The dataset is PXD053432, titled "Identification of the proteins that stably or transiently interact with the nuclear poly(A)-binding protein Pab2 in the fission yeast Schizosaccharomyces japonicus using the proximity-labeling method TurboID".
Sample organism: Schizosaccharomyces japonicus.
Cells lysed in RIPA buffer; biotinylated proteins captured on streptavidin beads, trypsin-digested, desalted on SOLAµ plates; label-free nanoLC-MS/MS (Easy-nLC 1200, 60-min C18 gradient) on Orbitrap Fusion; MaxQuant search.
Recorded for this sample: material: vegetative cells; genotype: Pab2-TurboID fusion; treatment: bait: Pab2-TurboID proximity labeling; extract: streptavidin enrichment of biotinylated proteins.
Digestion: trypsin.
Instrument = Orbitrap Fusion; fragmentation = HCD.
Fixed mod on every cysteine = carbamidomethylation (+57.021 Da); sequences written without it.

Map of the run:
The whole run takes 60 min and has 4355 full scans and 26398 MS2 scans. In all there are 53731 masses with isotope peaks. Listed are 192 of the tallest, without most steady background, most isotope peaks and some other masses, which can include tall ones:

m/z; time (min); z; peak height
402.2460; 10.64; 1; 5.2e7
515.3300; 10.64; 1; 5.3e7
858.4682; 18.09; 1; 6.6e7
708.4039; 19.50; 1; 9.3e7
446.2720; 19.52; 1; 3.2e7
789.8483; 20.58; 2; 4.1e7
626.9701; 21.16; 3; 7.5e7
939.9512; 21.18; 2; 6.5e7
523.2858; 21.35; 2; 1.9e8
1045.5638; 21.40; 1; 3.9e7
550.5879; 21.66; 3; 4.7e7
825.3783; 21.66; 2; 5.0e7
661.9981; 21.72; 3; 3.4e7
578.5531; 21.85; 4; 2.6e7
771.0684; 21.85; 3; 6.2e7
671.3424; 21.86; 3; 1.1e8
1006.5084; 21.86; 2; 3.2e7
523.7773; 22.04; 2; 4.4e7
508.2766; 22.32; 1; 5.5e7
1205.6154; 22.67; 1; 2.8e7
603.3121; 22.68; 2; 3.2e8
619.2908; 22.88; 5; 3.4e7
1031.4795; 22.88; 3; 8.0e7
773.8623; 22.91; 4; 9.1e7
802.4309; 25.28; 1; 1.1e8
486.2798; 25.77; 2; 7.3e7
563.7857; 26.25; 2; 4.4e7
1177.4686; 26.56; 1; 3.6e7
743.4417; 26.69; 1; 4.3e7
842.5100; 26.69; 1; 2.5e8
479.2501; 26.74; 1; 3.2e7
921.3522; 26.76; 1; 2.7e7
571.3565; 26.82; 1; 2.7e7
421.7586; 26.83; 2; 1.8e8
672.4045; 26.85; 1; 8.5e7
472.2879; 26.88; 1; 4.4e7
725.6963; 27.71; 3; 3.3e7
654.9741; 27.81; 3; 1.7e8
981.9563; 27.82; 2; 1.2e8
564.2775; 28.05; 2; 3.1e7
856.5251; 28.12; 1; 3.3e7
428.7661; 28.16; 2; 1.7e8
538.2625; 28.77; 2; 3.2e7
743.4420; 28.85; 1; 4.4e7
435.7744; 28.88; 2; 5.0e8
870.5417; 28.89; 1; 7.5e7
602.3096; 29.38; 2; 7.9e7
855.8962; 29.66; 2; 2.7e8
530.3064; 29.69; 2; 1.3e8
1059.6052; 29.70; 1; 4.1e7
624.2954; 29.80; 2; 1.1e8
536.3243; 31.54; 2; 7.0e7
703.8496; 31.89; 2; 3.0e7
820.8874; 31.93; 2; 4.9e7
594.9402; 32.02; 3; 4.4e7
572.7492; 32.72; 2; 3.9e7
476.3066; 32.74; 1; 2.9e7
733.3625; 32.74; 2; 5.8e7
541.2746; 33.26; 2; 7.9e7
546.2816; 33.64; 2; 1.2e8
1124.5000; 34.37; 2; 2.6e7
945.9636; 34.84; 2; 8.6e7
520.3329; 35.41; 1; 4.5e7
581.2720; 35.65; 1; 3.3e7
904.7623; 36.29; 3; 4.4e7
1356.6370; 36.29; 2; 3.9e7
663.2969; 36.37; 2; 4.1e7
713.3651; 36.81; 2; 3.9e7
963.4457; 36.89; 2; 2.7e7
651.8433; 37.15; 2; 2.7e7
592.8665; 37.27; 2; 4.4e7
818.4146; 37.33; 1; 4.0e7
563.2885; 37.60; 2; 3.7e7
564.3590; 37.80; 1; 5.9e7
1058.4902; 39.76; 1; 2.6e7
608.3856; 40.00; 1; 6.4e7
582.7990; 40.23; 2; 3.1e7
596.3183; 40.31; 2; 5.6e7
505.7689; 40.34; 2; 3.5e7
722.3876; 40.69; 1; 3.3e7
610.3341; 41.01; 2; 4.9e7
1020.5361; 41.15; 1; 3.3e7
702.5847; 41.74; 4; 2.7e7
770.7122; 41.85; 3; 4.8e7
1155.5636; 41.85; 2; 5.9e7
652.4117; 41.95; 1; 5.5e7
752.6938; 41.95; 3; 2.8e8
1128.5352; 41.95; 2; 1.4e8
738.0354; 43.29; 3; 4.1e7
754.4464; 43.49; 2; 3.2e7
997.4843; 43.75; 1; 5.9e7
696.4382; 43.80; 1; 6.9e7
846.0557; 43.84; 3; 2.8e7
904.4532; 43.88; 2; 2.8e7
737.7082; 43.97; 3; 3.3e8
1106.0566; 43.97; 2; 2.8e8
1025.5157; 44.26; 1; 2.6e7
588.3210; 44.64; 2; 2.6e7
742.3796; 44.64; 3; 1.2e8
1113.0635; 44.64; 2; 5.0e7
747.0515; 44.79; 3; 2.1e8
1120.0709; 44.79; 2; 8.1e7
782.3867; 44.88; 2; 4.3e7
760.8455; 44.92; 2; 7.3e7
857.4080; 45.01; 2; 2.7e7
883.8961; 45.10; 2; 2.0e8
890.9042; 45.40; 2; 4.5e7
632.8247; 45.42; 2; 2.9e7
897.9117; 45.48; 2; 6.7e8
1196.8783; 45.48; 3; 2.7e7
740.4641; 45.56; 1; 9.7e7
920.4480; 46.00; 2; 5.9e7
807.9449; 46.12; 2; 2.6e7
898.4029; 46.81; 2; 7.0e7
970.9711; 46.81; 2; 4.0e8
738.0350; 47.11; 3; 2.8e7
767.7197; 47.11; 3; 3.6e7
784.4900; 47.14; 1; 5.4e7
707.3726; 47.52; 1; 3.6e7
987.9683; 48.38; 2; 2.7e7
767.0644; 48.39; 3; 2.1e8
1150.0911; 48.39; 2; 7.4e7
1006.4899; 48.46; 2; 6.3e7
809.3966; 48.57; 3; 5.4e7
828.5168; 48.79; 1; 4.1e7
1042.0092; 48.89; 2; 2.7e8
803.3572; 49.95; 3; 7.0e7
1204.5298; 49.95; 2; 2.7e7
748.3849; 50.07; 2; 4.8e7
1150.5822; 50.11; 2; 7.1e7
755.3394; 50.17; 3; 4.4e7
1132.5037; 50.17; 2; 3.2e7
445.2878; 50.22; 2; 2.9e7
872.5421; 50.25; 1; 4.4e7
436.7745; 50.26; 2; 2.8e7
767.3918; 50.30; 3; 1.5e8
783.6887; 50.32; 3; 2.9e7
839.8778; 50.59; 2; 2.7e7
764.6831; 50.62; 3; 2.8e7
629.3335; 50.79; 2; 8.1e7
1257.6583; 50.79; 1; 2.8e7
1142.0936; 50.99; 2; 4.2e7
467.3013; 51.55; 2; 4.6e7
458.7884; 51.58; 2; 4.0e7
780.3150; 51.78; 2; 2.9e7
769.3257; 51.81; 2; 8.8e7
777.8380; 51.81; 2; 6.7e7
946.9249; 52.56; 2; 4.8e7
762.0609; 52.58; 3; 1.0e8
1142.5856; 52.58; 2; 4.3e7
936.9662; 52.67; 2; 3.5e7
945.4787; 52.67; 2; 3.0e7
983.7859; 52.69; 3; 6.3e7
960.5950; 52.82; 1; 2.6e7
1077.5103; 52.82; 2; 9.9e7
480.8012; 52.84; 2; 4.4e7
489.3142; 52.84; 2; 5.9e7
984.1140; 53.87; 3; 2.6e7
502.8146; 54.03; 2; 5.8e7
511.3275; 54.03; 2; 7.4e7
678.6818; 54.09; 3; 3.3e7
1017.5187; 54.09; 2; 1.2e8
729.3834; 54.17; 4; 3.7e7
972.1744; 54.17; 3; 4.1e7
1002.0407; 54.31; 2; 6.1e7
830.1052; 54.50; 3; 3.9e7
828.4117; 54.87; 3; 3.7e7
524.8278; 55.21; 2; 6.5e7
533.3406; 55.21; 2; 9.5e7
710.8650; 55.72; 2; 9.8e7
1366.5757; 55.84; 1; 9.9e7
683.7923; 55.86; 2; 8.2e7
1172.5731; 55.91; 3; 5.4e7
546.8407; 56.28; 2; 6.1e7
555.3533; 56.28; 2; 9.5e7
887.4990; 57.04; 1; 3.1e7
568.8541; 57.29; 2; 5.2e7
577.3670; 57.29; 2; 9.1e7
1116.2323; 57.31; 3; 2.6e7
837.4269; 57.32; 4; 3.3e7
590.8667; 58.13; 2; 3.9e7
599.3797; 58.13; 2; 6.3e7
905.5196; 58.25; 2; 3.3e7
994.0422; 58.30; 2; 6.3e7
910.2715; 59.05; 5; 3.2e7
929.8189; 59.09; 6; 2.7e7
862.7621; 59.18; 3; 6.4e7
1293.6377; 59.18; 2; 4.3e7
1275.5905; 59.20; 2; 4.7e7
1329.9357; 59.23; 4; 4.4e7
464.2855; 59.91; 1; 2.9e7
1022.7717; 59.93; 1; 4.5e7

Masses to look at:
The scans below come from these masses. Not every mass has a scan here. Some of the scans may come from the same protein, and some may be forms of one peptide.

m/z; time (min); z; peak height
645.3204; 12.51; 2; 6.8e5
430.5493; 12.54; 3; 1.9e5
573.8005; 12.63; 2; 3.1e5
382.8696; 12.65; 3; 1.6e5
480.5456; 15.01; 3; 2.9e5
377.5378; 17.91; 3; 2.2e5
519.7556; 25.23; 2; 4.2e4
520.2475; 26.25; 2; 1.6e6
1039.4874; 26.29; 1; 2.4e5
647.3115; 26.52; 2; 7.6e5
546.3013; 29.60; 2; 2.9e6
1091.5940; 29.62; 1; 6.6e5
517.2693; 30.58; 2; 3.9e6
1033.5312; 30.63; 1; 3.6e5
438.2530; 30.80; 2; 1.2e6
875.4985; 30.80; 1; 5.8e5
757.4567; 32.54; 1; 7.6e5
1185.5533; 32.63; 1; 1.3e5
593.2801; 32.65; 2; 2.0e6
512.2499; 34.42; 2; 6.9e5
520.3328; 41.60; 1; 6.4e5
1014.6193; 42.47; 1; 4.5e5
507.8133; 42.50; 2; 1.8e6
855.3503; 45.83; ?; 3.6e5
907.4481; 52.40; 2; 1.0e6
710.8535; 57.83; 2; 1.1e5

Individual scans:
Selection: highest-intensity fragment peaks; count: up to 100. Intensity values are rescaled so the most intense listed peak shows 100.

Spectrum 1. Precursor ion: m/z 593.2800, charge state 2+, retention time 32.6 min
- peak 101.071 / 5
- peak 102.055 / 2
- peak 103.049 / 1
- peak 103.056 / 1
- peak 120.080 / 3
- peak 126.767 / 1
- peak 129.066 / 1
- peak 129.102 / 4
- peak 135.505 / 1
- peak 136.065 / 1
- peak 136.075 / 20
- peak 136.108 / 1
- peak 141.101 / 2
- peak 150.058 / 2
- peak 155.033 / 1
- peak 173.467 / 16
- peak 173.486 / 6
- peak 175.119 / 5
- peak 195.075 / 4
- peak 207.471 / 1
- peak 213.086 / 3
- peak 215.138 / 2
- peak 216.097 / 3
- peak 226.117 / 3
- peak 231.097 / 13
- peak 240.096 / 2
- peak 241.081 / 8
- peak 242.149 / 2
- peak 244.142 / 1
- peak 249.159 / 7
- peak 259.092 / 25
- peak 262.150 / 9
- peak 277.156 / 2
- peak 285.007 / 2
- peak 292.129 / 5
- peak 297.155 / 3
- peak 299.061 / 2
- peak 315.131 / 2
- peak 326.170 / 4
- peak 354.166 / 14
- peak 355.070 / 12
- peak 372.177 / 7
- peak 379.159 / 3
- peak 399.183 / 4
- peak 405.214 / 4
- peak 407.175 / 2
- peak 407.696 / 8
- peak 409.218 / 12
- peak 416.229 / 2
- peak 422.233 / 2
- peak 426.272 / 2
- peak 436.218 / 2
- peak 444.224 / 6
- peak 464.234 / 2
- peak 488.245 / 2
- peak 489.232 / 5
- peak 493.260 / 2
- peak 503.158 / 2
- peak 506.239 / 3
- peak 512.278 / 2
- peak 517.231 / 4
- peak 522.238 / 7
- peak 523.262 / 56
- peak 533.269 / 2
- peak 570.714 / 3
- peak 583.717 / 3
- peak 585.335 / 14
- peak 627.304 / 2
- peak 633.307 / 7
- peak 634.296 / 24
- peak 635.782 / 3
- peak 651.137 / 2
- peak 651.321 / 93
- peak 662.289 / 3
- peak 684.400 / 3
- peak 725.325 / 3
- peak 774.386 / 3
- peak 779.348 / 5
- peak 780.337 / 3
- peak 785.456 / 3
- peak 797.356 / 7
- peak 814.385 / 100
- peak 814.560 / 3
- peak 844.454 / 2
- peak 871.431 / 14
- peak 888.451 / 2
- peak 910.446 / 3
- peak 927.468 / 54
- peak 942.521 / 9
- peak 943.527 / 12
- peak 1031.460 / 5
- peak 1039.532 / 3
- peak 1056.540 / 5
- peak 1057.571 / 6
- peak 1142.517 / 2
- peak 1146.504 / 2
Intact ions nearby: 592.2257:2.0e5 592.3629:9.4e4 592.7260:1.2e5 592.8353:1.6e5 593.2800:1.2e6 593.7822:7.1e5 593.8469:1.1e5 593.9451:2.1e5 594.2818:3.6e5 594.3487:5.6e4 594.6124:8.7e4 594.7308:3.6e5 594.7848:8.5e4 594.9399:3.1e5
Proposed peptides:
1. EELYQNFSR: 99%
From: Elongation factor 2 (eft2b, B6JXX7)
Peak annotations:
101.071	Q immonium
102.055	a1
120.080	F immonium
136.075	Y immonium
175.119	y1
231.097	a2
241.081	b2-H2O
244.142	y2-H2O
249.159	internal-LY-CO
259.092	b2
262.150	y2
277.156	internal-LY
292.129	internal-YQ
354.166	b3-H2O
372.177	b3
399.183	y6-NH3^2
405.214	internal-LYQ
407.696	y6^2
409.218	y3
464.234	y7^2
506.239	y4-NH3
517.231	b4-H2O
523.262	y4
633.307	y5-H2O
634.296	y5-NH3
651.321	y5
797.356	y6-NH3
814.385	y6
910.446	y7-NH3
927.468	y7

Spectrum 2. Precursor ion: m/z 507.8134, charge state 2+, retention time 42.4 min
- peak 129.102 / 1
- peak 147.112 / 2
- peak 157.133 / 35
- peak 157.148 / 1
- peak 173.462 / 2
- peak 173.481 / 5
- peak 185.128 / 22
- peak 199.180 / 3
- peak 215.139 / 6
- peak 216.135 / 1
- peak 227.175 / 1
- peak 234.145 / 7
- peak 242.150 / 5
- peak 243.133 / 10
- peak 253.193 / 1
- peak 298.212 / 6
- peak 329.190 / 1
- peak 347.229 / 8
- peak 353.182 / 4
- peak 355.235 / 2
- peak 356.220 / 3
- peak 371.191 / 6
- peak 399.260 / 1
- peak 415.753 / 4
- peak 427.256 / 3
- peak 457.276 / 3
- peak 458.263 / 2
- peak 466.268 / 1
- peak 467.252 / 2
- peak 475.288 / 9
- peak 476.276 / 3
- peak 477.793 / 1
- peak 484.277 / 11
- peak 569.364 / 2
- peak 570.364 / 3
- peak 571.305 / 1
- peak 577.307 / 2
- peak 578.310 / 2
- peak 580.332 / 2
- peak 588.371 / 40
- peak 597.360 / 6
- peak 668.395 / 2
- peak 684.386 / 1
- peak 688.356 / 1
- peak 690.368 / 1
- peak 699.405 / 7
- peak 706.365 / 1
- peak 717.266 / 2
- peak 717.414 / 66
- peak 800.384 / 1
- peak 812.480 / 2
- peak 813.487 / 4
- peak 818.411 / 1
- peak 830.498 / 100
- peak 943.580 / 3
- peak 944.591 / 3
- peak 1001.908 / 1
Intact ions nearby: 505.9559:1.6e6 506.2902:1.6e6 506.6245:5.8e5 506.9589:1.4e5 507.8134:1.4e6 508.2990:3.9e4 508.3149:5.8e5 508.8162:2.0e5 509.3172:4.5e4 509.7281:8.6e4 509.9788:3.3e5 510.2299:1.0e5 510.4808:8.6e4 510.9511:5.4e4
Proposed peptides:
1. ALLELQISK: 99%
From: Elongation factor 2 (eft2b, B6JXX7)
Peak annotations:
129.102	y1-H2O
147.112	y1
157.133	a2
185.128	b2
199.180	internal-LL-CO
215.139	internal-LE-CO
216.135	y2-H2O
227.175	internal-LL
234.145	y2
242.150	internal-LQ
243.133	internal-LE
298.212	b3
347.229	y3
353.182	internal-ELQ-H2O
355.235	internal-LQI
356.220	internal-LLE
371.191	internal-ELQ
399.260	a4
415.753	y7^2
427.256	b4
457.276	y4-H2O
458.263	y4-NH3
475.288	y4
484.277	internal-LELQ
570.364	y5-H2O
588.371	y5
668.395	b6
699.405	y6-H2O
717.414	y6
812.480	y7-H2O
830.498	y7
943.580	y8
944.591	y8+i

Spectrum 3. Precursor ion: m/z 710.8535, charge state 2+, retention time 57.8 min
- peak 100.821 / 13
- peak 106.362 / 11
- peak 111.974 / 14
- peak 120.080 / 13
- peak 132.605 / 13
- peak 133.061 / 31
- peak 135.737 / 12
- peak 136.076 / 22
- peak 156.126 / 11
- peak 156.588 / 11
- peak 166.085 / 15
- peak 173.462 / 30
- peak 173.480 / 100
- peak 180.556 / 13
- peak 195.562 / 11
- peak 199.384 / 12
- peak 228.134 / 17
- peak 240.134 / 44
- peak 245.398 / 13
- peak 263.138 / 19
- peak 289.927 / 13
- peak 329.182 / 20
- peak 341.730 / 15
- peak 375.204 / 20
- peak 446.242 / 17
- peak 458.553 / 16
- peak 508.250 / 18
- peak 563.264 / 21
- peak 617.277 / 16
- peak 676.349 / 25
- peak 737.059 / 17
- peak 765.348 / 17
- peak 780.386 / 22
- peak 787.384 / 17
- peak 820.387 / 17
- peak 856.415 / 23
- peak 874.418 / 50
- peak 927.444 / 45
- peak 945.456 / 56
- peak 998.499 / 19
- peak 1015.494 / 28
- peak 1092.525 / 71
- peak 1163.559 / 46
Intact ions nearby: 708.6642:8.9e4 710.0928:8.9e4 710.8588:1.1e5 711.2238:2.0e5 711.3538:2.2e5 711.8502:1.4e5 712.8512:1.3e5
Proposed peptides:
1. GTVAFASGLHGWAF: 99%
From: Elongation factor 2 (eft2b, B6JXX7)
Peak annotations:
120.080	F immonium
166.085	y1
240.134	b3-H2O
329.182	b4
617.277	y5
787.384	y7
856.415	y8-H2O
874.418	y8
927.444	y9-H2O
945.456	y9
998.499	b11
1092.525	y10
1163.559	y11

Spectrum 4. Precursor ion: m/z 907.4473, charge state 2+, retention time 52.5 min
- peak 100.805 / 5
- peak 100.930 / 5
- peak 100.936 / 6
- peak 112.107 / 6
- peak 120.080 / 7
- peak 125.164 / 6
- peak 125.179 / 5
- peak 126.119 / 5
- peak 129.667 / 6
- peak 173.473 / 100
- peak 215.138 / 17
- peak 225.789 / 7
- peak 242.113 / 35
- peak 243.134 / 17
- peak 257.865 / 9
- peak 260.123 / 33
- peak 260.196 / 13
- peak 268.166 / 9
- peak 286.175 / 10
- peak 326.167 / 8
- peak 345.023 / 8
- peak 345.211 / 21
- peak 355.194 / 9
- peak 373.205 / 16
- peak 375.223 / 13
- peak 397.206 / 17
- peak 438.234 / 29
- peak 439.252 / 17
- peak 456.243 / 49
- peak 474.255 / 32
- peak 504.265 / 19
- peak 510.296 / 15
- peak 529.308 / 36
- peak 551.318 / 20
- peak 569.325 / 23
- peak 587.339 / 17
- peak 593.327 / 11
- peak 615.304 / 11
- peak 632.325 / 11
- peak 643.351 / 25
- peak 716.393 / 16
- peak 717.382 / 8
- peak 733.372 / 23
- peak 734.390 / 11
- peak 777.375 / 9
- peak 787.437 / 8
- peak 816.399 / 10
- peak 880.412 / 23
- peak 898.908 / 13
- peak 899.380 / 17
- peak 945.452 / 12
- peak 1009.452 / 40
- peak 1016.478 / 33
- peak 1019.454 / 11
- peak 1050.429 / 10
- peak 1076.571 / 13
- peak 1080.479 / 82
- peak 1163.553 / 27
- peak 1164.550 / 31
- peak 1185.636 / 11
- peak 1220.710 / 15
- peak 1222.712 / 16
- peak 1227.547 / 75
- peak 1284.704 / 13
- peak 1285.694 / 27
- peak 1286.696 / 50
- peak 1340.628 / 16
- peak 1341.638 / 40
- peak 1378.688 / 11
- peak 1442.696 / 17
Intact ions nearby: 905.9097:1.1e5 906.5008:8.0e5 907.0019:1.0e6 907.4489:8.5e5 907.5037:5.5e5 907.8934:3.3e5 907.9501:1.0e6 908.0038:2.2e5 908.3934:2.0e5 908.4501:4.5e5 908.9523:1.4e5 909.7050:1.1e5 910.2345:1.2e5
Proposed peptides:
1. STAITLFAEM[+15.9949]TQEDLK: 99%
From: Elongation factor 2 (eft2b, B6JXX7)
Peak annotations:
120.080	F immonium
215.138	internal-IT
242.113	b3-H2O
260.123	b3
260.196	y2
268.166	internal-TAI-H2O
286.175	internal-TAI
345.211	a4
355.194	b4-H2O
373.205	b4
375.223	y3
456.243	b5-H2O
474.255	b5
504.265	y4
569.325	b6-H2O
587.339	b6
615.304	y5-NH3
632.325	y5
716.393	b7-H2O
733.372	y6
787.437	b8-H2O
880.412	y7
945.452	y8-CH4SO
1009.452	y8
1080.479	y9
1163.553	y10-CH4SO
1164.550	b11-H2O
1227.547	y10
1340.628	y11

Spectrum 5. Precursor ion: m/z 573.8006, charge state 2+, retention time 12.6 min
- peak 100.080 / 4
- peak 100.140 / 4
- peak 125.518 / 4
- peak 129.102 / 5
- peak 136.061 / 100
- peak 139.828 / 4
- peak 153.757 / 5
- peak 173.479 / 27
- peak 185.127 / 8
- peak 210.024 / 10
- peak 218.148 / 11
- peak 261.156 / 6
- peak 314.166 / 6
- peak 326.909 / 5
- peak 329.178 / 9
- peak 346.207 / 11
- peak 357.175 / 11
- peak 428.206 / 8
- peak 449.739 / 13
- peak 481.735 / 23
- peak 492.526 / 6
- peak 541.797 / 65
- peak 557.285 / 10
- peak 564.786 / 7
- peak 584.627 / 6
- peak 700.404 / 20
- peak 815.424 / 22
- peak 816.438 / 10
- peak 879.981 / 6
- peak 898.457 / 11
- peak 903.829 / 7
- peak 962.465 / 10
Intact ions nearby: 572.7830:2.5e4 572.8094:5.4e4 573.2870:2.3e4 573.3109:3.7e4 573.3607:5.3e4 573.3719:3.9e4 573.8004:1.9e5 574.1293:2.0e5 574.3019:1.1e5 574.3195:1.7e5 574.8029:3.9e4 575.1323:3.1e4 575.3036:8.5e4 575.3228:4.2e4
Proposed peptides:
1. ALM[+15.9949]DKPSNVR: 90%
From: Elongation factor 2 (eft2b, B6JXX7)
Peak annotations:
185.127	b2
449.739	y8-CH4SO^2
481.735	y8^2
541.797	precursor-CH4SO^2
564.786	precursor-H2O^2
700.404	y6
815.424	y7
962.465	y8

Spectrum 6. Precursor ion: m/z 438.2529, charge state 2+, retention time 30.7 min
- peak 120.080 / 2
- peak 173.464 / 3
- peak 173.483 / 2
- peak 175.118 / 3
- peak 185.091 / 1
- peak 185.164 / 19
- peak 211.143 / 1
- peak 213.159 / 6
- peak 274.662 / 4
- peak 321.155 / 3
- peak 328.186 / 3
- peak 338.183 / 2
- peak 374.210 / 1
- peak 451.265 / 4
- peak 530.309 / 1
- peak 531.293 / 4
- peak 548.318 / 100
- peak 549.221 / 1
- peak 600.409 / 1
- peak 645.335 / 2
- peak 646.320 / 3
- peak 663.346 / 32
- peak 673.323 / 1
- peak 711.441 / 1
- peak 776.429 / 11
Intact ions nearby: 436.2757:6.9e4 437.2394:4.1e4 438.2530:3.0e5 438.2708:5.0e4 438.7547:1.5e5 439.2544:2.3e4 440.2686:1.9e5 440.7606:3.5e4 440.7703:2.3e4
Proposed peptides:
1. VLDPIYR: 99%
From: Elongation factor 2 (eft2b, B6JXX7)
Peak annotations:
175.118	y1
185.164	a2
211.143	internal-PI
213.159	b2
274.662	y4^2
321.155	y2-NH3
328.186	b3
338.183	y2
451.265	y3
530.309	y4-H2O
531.293	y4-NH3
548.318	y4
645.335	y5-H2O
646.320	y5-NH3
663.346	y5
776.429	y6

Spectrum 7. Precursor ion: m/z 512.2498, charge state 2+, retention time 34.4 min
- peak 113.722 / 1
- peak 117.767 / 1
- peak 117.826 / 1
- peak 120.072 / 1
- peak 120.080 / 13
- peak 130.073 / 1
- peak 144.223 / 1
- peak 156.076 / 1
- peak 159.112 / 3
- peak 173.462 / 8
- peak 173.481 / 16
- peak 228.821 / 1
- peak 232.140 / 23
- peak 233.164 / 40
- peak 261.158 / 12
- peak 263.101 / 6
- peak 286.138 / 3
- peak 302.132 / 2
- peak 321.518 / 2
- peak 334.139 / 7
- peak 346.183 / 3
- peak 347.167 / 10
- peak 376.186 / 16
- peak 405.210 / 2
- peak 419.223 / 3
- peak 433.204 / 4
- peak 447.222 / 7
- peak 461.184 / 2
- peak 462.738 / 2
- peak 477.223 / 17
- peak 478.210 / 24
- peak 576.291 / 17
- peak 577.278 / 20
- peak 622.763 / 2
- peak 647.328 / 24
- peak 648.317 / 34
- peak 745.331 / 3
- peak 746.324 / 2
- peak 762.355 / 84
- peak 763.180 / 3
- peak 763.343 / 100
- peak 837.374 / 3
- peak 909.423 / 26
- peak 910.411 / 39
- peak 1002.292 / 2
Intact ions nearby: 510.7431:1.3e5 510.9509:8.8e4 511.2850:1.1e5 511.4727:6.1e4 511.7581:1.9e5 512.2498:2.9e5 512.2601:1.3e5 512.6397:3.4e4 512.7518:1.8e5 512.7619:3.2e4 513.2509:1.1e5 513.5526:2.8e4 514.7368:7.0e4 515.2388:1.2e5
Proposed peptides:
1. IFDAVMN[+0.9840]GR: 98%
From: Elongation factor 2 (eft2b, B6JXX7)
Peak annotations:
120.080	F immonium
232.140	y2
233.164	a2
261.158	b2
263.101	internal-FD
286.138	internal-DAV
334.139	internal-FDA
347.167	y3
376.186	b3
447.222	b4
461.184	y4-NH3
478.210	y4
577.278	y5
648.317	y6
745.331	y7-H2O
746.324	y7-NH3
763.343	y7
910.411	y8

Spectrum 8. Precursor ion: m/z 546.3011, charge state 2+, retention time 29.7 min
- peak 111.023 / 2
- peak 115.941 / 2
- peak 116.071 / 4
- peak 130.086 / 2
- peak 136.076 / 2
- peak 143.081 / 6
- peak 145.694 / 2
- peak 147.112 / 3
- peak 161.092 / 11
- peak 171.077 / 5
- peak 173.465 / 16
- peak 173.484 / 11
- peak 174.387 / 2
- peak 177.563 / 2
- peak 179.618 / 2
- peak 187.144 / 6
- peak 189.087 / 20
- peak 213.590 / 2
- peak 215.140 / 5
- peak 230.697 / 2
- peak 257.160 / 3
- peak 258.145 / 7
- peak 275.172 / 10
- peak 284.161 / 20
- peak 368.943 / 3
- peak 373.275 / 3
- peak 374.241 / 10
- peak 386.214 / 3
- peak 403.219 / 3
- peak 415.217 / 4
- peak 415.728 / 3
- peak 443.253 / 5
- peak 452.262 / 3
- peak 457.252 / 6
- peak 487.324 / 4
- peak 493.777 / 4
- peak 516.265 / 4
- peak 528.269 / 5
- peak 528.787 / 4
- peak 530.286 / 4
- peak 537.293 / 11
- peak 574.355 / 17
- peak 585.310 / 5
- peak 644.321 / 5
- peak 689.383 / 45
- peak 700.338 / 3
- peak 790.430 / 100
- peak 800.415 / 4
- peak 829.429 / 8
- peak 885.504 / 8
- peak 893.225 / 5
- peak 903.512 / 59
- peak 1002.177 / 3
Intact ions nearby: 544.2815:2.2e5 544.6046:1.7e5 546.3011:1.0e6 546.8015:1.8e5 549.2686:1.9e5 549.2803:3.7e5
Proposed peptides:
1. STLTDSLVQK: 99%
From: Elongation factor 2 (eft2b, B6JXX7)
Peak annotations:
130.086	y1-NH3
147.112	y1
161.092	a2
171.077	b2-H2O
187.144	internal-TL-CO
189.087	b2
215.140	internal-TL
257.160	y2-H2O
258.145	y2-NH3
275.172	y2
284.161	b3-H2O
374.241	y3
403.219	b4
415.217	internal-DSLV
443.253	y8-H2O^2
452.262	y8^2
487.324	y4
493.777	y9-H2O^2
537.293	precursor-H2O^2
574.355	y5
689.383	y6
790.430	y7
885.504	y8-H2O
903.512	y8

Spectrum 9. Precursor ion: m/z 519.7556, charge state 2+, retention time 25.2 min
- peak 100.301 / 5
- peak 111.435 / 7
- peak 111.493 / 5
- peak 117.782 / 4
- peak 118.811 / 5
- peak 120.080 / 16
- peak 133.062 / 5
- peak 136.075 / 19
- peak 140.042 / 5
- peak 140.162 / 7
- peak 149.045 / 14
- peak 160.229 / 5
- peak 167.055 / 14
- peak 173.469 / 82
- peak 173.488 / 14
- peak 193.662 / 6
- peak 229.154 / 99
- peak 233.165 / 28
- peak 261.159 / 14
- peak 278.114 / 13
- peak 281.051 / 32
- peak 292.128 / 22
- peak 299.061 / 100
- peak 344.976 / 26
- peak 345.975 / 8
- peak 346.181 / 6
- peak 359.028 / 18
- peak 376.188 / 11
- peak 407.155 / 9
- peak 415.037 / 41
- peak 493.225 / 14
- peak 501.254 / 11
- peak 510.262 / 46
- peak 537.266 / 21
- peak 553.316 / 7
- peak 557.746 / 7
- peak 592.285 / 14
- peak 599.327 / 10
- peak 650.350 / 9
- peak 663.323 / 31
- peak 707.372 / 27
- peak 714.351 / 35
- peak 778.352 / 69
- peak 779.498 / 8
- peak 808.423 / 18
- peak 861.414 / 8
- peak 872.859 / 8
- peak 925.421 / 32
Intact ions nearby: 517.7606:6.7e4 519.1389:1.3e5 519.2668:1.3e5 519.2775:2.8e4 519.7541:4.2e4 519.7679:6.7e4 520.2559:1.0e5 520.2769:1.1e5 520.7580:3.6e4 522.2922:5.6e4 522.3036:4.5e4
Compared with scan 7, the neutral mass is about 15.01 Da heavier. Shared peaks include scan 7's b2 and b3. Moved by the same mass: that scan's y4 to 493.225, y5 to 592.285, y6 to 663.323, y7 to 778.352, y8 to 925.421.
Proposed peptides:
1. IFDAVM[+15.9949]NGR: 99%
From: Elongation factor 2 (eft2b, B6JXX7)
Peak annotations:
120.080	F immonium
233.165	a2
261.159	b2
346.181	y3
376.188	b3
493.225	y4
592.285	y5
599.327	y6-CH4SO
663.323	y6
714.351	y7-CH4SO
778.352	y7
925.421	y8

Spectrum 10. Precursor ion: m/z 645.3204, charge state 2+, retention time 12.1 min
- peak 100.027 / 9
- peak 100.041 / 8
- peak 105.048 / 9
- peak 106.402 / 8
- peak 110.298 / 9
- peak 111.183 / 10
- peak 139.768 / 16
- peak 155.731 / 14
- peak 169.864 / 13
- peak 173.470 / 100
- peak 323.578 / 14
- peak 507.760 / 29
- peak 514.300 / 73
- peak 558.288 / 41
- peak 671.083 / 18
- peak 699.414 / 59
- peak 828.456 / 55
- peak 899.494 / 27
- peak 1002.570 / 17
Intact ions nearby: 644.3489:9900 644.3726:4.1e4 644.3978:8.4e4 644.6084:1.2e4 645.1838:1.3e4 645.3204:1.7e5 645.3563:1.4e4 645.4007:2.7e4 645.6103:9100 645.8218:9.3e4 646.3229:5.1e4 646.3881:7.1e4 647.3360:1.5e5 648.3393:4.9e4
Proposed peptides:
1. SSTDAEGKPLER: 99%
From: Elongation factor 2 (eft2b, B6JXX7)
Peak annotations:
507.760	y9^2
514.300	y4
558.288	y10^2
699.414	y6
828.456	y7
899.494	y8

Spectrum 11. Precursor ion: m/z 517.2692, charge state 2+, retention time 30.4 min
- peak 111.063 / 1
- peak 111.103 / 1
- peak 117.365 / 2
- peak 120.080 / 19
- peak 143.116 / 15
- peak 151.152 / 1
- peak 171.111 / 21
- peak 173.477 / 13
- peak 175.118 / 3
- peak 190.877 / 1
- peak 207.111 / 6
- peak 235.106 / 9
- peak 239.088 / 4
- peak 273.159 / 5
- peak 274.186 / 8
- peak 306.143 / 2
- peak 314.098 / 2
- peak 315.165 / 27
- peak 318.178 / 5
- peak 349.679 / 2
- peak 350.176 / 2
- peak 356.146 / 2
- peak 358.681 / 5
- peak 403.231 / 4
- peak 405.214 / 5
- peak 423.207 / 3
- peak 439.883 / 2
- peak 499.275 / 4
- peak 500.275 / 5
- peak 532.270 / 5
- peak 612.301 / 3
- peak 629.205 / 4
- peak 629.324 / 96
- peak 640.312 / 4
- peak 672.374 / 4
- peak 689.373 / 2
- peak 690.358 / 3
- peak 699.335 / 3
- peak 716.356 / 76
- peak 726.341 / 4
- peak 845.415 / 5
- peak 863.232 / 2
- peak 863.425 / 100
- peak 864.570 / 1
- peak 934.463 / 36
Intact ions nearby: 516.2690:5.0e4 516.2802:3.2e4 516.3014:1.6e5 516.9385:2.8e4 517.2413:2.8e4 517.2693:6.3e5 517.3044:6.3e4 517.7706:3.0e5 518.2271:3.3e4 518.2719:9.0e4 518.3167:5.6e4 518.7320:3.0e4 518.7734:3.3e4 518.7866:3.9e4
Proposed peptides:
1. VAFSPEEVR: 99%
From: Elongation factor 2 (eft2b, B6JXX7)
Peak annotations:
120.080	F immonium
143.116	a2
171.111	b2
175.118	y1
207.111	internal-FS-CO
235.106	internal-FS
274.186	y2
306.143	internal-AFS
315.165	y5^2
318.178	b3
349.679	y6-H2O^2
356.146	internal-PEE
358.681	y6^2
403.231	y3
405.214	b4
423.207	y7-H2O^2
532.270	y4
612.301	y5-NH3
629.324	y5
699.335	y6-NH3
716.356	y6
845.415	y7-H2O
863.425	y7
934.463	y8

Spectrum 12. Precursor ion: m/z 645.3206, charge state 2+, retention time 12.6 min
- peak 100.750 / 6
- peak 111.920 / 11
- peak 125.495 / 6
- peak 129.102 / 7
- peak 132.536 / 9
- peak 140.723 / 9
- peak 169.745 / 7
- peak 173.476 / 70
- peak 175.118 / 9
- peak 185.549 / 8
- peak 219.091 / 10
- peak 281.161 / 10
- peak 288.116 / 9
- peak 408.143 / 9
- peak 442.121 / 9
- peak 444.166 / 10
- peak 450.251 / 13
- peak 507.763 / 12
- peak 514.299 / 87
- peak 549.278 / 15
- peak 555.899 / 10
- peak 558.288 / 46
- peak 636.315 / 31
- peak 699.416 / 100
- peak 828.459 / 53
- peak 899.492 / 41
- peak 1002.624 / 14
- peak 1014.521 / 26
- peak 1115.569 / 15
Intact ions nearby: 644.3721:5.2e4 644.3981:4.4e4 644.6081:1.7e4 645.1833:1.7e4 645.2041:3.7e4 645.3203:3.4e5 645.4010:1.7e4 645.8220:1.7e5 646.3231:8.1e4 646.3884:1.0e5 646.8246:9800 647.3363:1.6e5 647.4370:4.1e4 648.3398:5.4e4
The same precursor as scan 10. The peaks in common include that scan's y4, y6, y7, y8, y9^2 and y10^2.
Proposed peptides:
1. SSTDAEGKPLER: 99%
From: Elongation factor 2 (eft2b, B6JXX7)
Peak annotations:
175.118	y1
450.251	y8^2
507.763	y9^2
514.299	y4
549.278	y10-H2O^2
558.288	y10^2
636.315	precursor-H2O^2
699.416	y6
828.459	y7
899.492	y8
1014.521	y9
1115.569	y10

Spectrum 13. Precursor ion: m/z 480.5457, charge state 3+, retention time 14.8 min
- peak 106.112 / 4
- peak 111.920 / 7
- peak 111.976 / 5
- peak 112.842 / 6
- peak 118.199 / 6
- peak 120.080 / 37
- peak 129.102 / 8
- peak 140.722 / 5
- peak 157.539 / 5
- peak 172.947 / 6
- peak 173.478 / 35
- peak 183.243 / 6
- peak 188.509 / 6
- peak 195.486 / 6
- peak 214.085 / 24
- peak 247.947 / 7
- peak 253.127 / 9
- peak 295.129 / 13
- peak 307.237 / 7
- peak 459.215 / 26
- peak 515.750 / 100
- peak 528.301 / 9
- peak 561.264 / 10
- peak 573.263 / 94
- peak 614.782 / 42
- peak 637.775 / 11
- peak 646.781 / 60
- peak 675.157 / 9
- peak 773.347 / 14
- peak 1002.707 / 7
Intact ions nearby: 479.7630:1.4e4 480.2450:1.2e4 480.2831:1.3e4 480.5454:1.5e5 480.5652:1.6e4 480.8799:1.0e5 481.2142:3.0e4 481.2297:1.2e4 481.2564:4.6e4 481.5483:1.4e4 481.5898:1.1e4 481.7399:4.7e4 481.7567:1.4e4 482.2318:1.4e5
Proposed peptides:
1. FM[+15.9949]DTRPDEQER: 99%
From: Elongation factor 2 (eft2b, B6JXX7)
Peak annotations:
120.080	F immonium
459.215	precursor-CH4SO^3
515.750	y8^2
561.264	y4
573.263	y9^2
614.782	y10-CH4SO^2
637.775	y10-H2O^2
646.781	y10^2
773.347	y6

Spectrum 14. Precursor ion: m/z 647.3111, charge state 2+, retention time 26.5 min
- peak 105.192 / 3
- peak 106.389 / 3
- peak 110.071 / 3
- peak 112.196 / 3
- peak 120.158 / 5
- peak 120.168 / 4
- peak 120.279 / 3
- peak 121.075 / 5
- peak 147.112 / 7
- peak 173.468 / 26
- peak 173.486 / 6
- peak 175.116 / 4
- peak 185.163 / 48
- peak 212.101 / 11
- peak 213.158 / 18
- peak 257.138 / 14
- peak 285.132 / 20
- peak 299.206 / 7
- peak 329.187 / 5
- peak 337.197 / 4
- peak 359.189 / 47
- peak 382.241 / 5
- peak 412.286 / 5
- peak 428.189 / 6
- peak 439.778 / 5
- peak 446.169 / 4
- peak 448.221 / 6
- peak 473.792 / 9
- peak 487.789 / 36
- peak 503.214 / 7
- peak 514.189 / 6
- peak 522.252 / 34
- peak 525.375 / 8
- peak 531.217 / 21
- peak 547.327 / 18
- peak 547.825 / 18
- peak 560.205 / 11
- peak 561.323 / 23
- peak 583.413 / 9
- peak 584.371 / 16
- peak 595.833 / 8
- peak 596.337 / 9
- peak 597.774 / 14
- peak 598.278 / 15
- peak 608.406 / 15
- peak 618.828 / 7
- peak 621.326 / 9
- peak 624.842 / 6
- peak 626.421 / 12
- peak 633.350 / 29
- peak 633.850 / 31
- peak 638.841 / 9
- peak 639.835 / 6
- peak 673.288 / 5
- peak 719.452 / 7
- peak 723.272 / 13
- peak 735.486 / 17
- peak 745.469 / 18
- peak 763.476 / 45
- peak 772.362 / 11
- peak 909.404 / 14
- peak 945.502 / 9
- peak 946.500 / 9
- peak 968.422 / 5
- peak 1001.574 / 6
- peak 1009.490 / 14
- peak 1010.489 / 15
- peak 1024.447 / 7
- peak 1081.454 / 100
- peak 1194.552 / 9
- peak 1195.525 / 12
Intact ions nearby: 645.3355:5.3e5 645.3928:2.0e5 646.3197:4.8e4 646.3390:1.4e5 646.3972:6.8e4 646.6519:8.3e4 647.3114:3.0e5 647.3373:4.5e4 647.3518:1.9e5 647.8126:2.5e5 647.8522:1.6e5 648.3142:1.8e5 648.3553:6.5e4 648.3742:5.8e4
Proposed peptides:
1. VLGDCQVYPDK: 99%
From: Elongation factor 2 (eft2b, B6JXX7)
Peak annotations:
147.112	y1
185.163	a2
213.158	b2
359.189	y3
446.169	internal-LGDC
522.252	y4
597.774	y10^2
598.278	y10^2+i
621.326	y5
673.288	b6
772.362	b7
909.404	y7
1024.447	y8
1081.454	y9
1194.552	y10

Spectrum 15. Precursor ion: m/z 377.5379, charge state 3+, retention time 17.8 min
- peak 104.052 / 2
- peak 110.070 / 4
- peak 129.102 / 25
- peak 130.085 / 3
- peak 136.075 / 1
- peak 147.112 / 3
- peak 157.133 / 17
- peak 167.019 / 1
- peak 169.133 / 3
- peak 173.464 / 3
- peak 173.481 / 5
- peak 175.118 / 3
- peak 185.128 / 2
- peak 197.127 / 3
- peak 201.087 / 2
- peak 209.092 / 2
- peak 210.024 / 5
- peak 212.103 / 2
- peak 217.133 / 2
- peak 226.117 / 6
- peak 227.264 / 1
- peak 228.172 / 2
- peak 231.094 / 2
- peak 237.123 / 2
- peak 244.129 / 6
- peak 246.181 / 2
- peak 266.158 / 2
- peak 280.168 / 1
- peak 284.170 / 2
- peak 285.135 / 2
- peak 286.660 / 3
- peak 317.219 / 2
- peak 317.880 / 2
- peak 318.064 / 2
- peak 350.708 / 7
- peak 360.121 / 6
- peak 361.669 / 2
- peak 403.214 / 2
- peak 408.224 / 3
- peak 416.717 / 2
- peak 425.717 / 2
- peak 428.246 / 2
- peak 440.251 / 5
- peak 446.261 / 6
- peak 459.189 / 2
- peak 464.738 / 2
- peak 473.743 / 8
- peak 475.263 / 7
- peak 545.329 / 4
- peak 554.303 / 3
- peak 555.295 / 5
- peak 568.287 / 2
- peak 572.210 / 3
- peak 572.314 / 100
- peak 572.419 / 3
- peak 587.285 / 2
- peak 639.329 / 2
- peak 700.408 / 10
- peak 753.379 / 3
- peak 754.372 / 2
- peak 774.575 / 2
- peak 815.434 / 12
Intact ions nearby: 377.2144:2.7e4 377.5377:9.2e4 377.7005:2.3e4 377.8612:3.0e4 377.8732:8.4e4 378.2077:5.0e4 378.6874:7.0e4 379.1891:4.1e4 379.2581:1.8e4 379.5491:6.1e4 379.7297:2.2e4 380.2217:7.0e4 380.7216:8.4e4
Against scan 5, the neutral mass is about 15.99 Da lighter. Recurring here: that scan's b2, y6 and y7. Shifted by that mass, divided by the ion's charge: scan 5's y8^2 to 473.743.
Proposed peptides:
1. ALMDKPSNVR: 99%
From: Elongation factor 2 (eft2b, B6JXX7)
Peak annotations:
104.052	M immonium
157.133	a2
175.118	y1
185.128	b2
244.129	internal-DK
286.660	y5^2
350.708	y6^2
408.224	y7^2
464.738	y8-H2O^2
473.743	y8^2
475.263	y4
554.303	y5-H2O
572.314	y5
700.408	y6
815.434	y7
Probably co-isolated: KVPDM[+15.9949]VEAVK, 3+, precursor 377.87. Ions: y1 147.112, b2 228.172, y2 246.181, y3 317.219, b4 440.251, y4 446.261, y5 545.329, b5 587.285

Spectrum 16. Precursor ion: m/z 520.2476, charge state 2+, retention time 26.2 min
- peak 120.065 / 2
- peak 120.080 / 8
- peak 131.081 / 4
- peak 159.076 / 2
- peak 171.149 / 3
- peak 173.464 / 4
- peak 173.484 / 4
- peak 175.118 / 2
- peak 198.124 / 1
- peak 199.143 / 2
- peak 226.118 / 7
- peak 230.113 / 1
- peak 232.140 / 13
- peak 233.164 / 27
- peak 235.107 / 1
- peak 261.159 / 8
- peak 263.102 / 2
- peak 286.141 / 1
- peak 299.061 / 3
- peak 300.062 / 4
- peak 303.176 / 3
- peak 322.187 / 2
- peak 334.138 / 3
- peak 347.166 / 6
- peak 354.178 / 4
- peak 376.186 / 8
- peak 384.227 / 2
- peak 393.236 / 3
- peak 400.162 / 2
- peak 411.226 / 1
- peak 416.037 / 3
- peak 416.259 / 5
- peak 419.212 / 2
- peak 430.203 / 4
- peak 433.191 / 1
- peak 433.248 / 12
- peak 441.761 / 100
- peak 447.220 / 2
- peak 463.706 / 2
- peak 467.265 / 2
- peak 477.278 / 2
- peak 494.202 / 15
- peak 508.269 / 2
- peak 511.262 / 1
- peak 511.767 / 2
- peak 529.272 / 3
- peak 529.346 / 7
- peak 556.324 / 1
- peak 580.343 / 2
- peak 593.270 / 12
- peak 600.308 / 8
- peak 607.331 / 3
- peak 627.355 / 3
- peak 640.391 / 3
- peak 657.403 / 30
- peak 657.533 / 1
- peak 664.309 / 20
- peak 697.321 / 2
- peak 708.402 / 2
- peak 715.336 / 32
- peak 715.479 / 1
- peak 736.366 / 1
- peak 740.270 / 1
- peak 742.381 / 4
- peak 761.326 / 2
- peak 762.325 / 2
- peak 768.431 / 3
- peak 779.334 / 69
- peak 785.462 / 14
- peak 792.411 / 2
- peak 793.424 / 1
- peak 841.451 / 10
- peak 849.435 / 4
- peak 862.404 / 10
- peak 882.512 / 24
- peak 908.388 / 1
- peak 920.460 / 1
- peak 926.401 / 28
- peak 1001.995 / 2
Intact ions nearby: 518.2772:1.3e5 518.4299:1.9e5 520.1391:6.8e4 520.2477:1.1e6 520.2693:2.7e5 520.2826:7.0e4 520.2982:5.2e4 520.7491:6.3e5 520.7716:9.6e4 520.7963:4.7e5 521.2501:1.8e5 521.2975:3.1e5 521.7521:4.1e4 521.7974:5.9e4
Relative to scan 9, this peptide measures about 0.98 Da heavier. Recurring here: scan 9's b2 and b3. Shifted by that mass: that scan's y3 to 347.166, y4 to 494.202, y5 to 593.270, y6 to 664.309, y7 to 779.334.
Proposed peptides:
1. IFDAVM[+15.9949]N[+0.9840]GR: 99%
From: Elongation factor 2 (eft2b, B6JXX7)
Peak annotations:
120.080	F immonium
175.118	y1
232.140	y2
233.164	a2
261.159	b2
286.141	internal-DAV
334.138	internal-FDA
347.166	y3
376.186	b3
430.203	y4-CH4SO
447.220	b4
463.706	y8^2
494.202	y4
529.272	y5-CH4SO
593.270	y5
600.308	y6-CH4SO
664.309	y6
715.336	y7-CH4SO
761.326	y7-H2O
779.334	y7
862.404	y8-CH4SO
908.388	y8-H2O
926.401	y8

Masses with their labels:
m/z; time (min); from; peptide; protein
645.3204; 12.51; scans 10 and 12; SSTDAEGKPLER; eft2b
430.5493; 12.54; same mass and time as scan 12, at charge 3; SSTDAEGKPLER; eft2b
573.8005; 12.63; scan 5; ALM[+15.9949]DKPSNVR; eft2b
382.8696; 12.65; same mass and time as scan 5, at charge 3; ALM[+15.9949]DKPSNVR; eft2b
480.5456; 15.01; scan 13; FM[+15.9949]DTRPDEQER; eft2b
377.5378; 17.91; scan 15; ALMDKPSNVR; eft2b
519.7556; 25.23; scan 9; IFDAVM[+15.9949]NGR; eft2b
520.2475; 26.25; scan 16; IFDAVM[+15.9949]N[+0.9840]GR; eft2b
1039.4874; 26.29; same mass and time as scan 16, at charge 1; IFDAVM[+15.9949]N[+0.9840]GR; eft2b
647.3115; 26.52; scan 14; VLGDCQVYPDK; eft2b
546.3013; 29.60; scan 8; STLTDSLVQK; eft2b
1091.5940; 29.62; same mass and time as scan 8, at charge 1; STLTDSLVQK; eft2b
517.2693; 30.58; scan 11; VAFSPEEVR; eft2b
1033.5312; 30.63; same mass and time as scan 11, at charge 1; VAFSPEEVR; eft2b
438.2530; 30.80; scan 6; VLDPIYR; eft2b
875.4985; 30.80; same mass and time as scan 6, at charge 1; VLDPIYR; eft2b
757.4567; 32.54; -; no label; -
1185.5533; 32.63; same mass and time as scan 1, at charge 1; EELYQNFSR; eft2b
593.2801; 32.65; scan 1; EELYQNFSR; eft2b
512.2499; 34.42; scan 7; IFDAVMN[+0.9840]GR; eft2b
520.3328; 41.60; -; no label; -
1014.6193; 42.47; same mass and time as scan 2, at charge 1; ALLELQISK; eft2b
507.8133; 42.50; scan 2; ALLELQISK; eft2b
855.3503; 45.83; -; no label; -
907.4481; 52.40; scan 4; STAITLFAEM[+15.9949]TQEDLK; eft2b
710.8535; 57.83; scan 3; GTVAFASGLHGWAF; eft2b

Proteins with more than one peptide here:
- Scans 1, 2, 3, 4, 5, 6, 7, 8, 9, 10, 11, 12, 13, 14, 15 and 16: 12 peptides of Elongation factor 2 (eft2b, B6JXX7). These scans cover residues 2-20, 33-42, 56-66, 72-87, 163-180, 196-220, 260-271 and 277-292 of its 842 residues.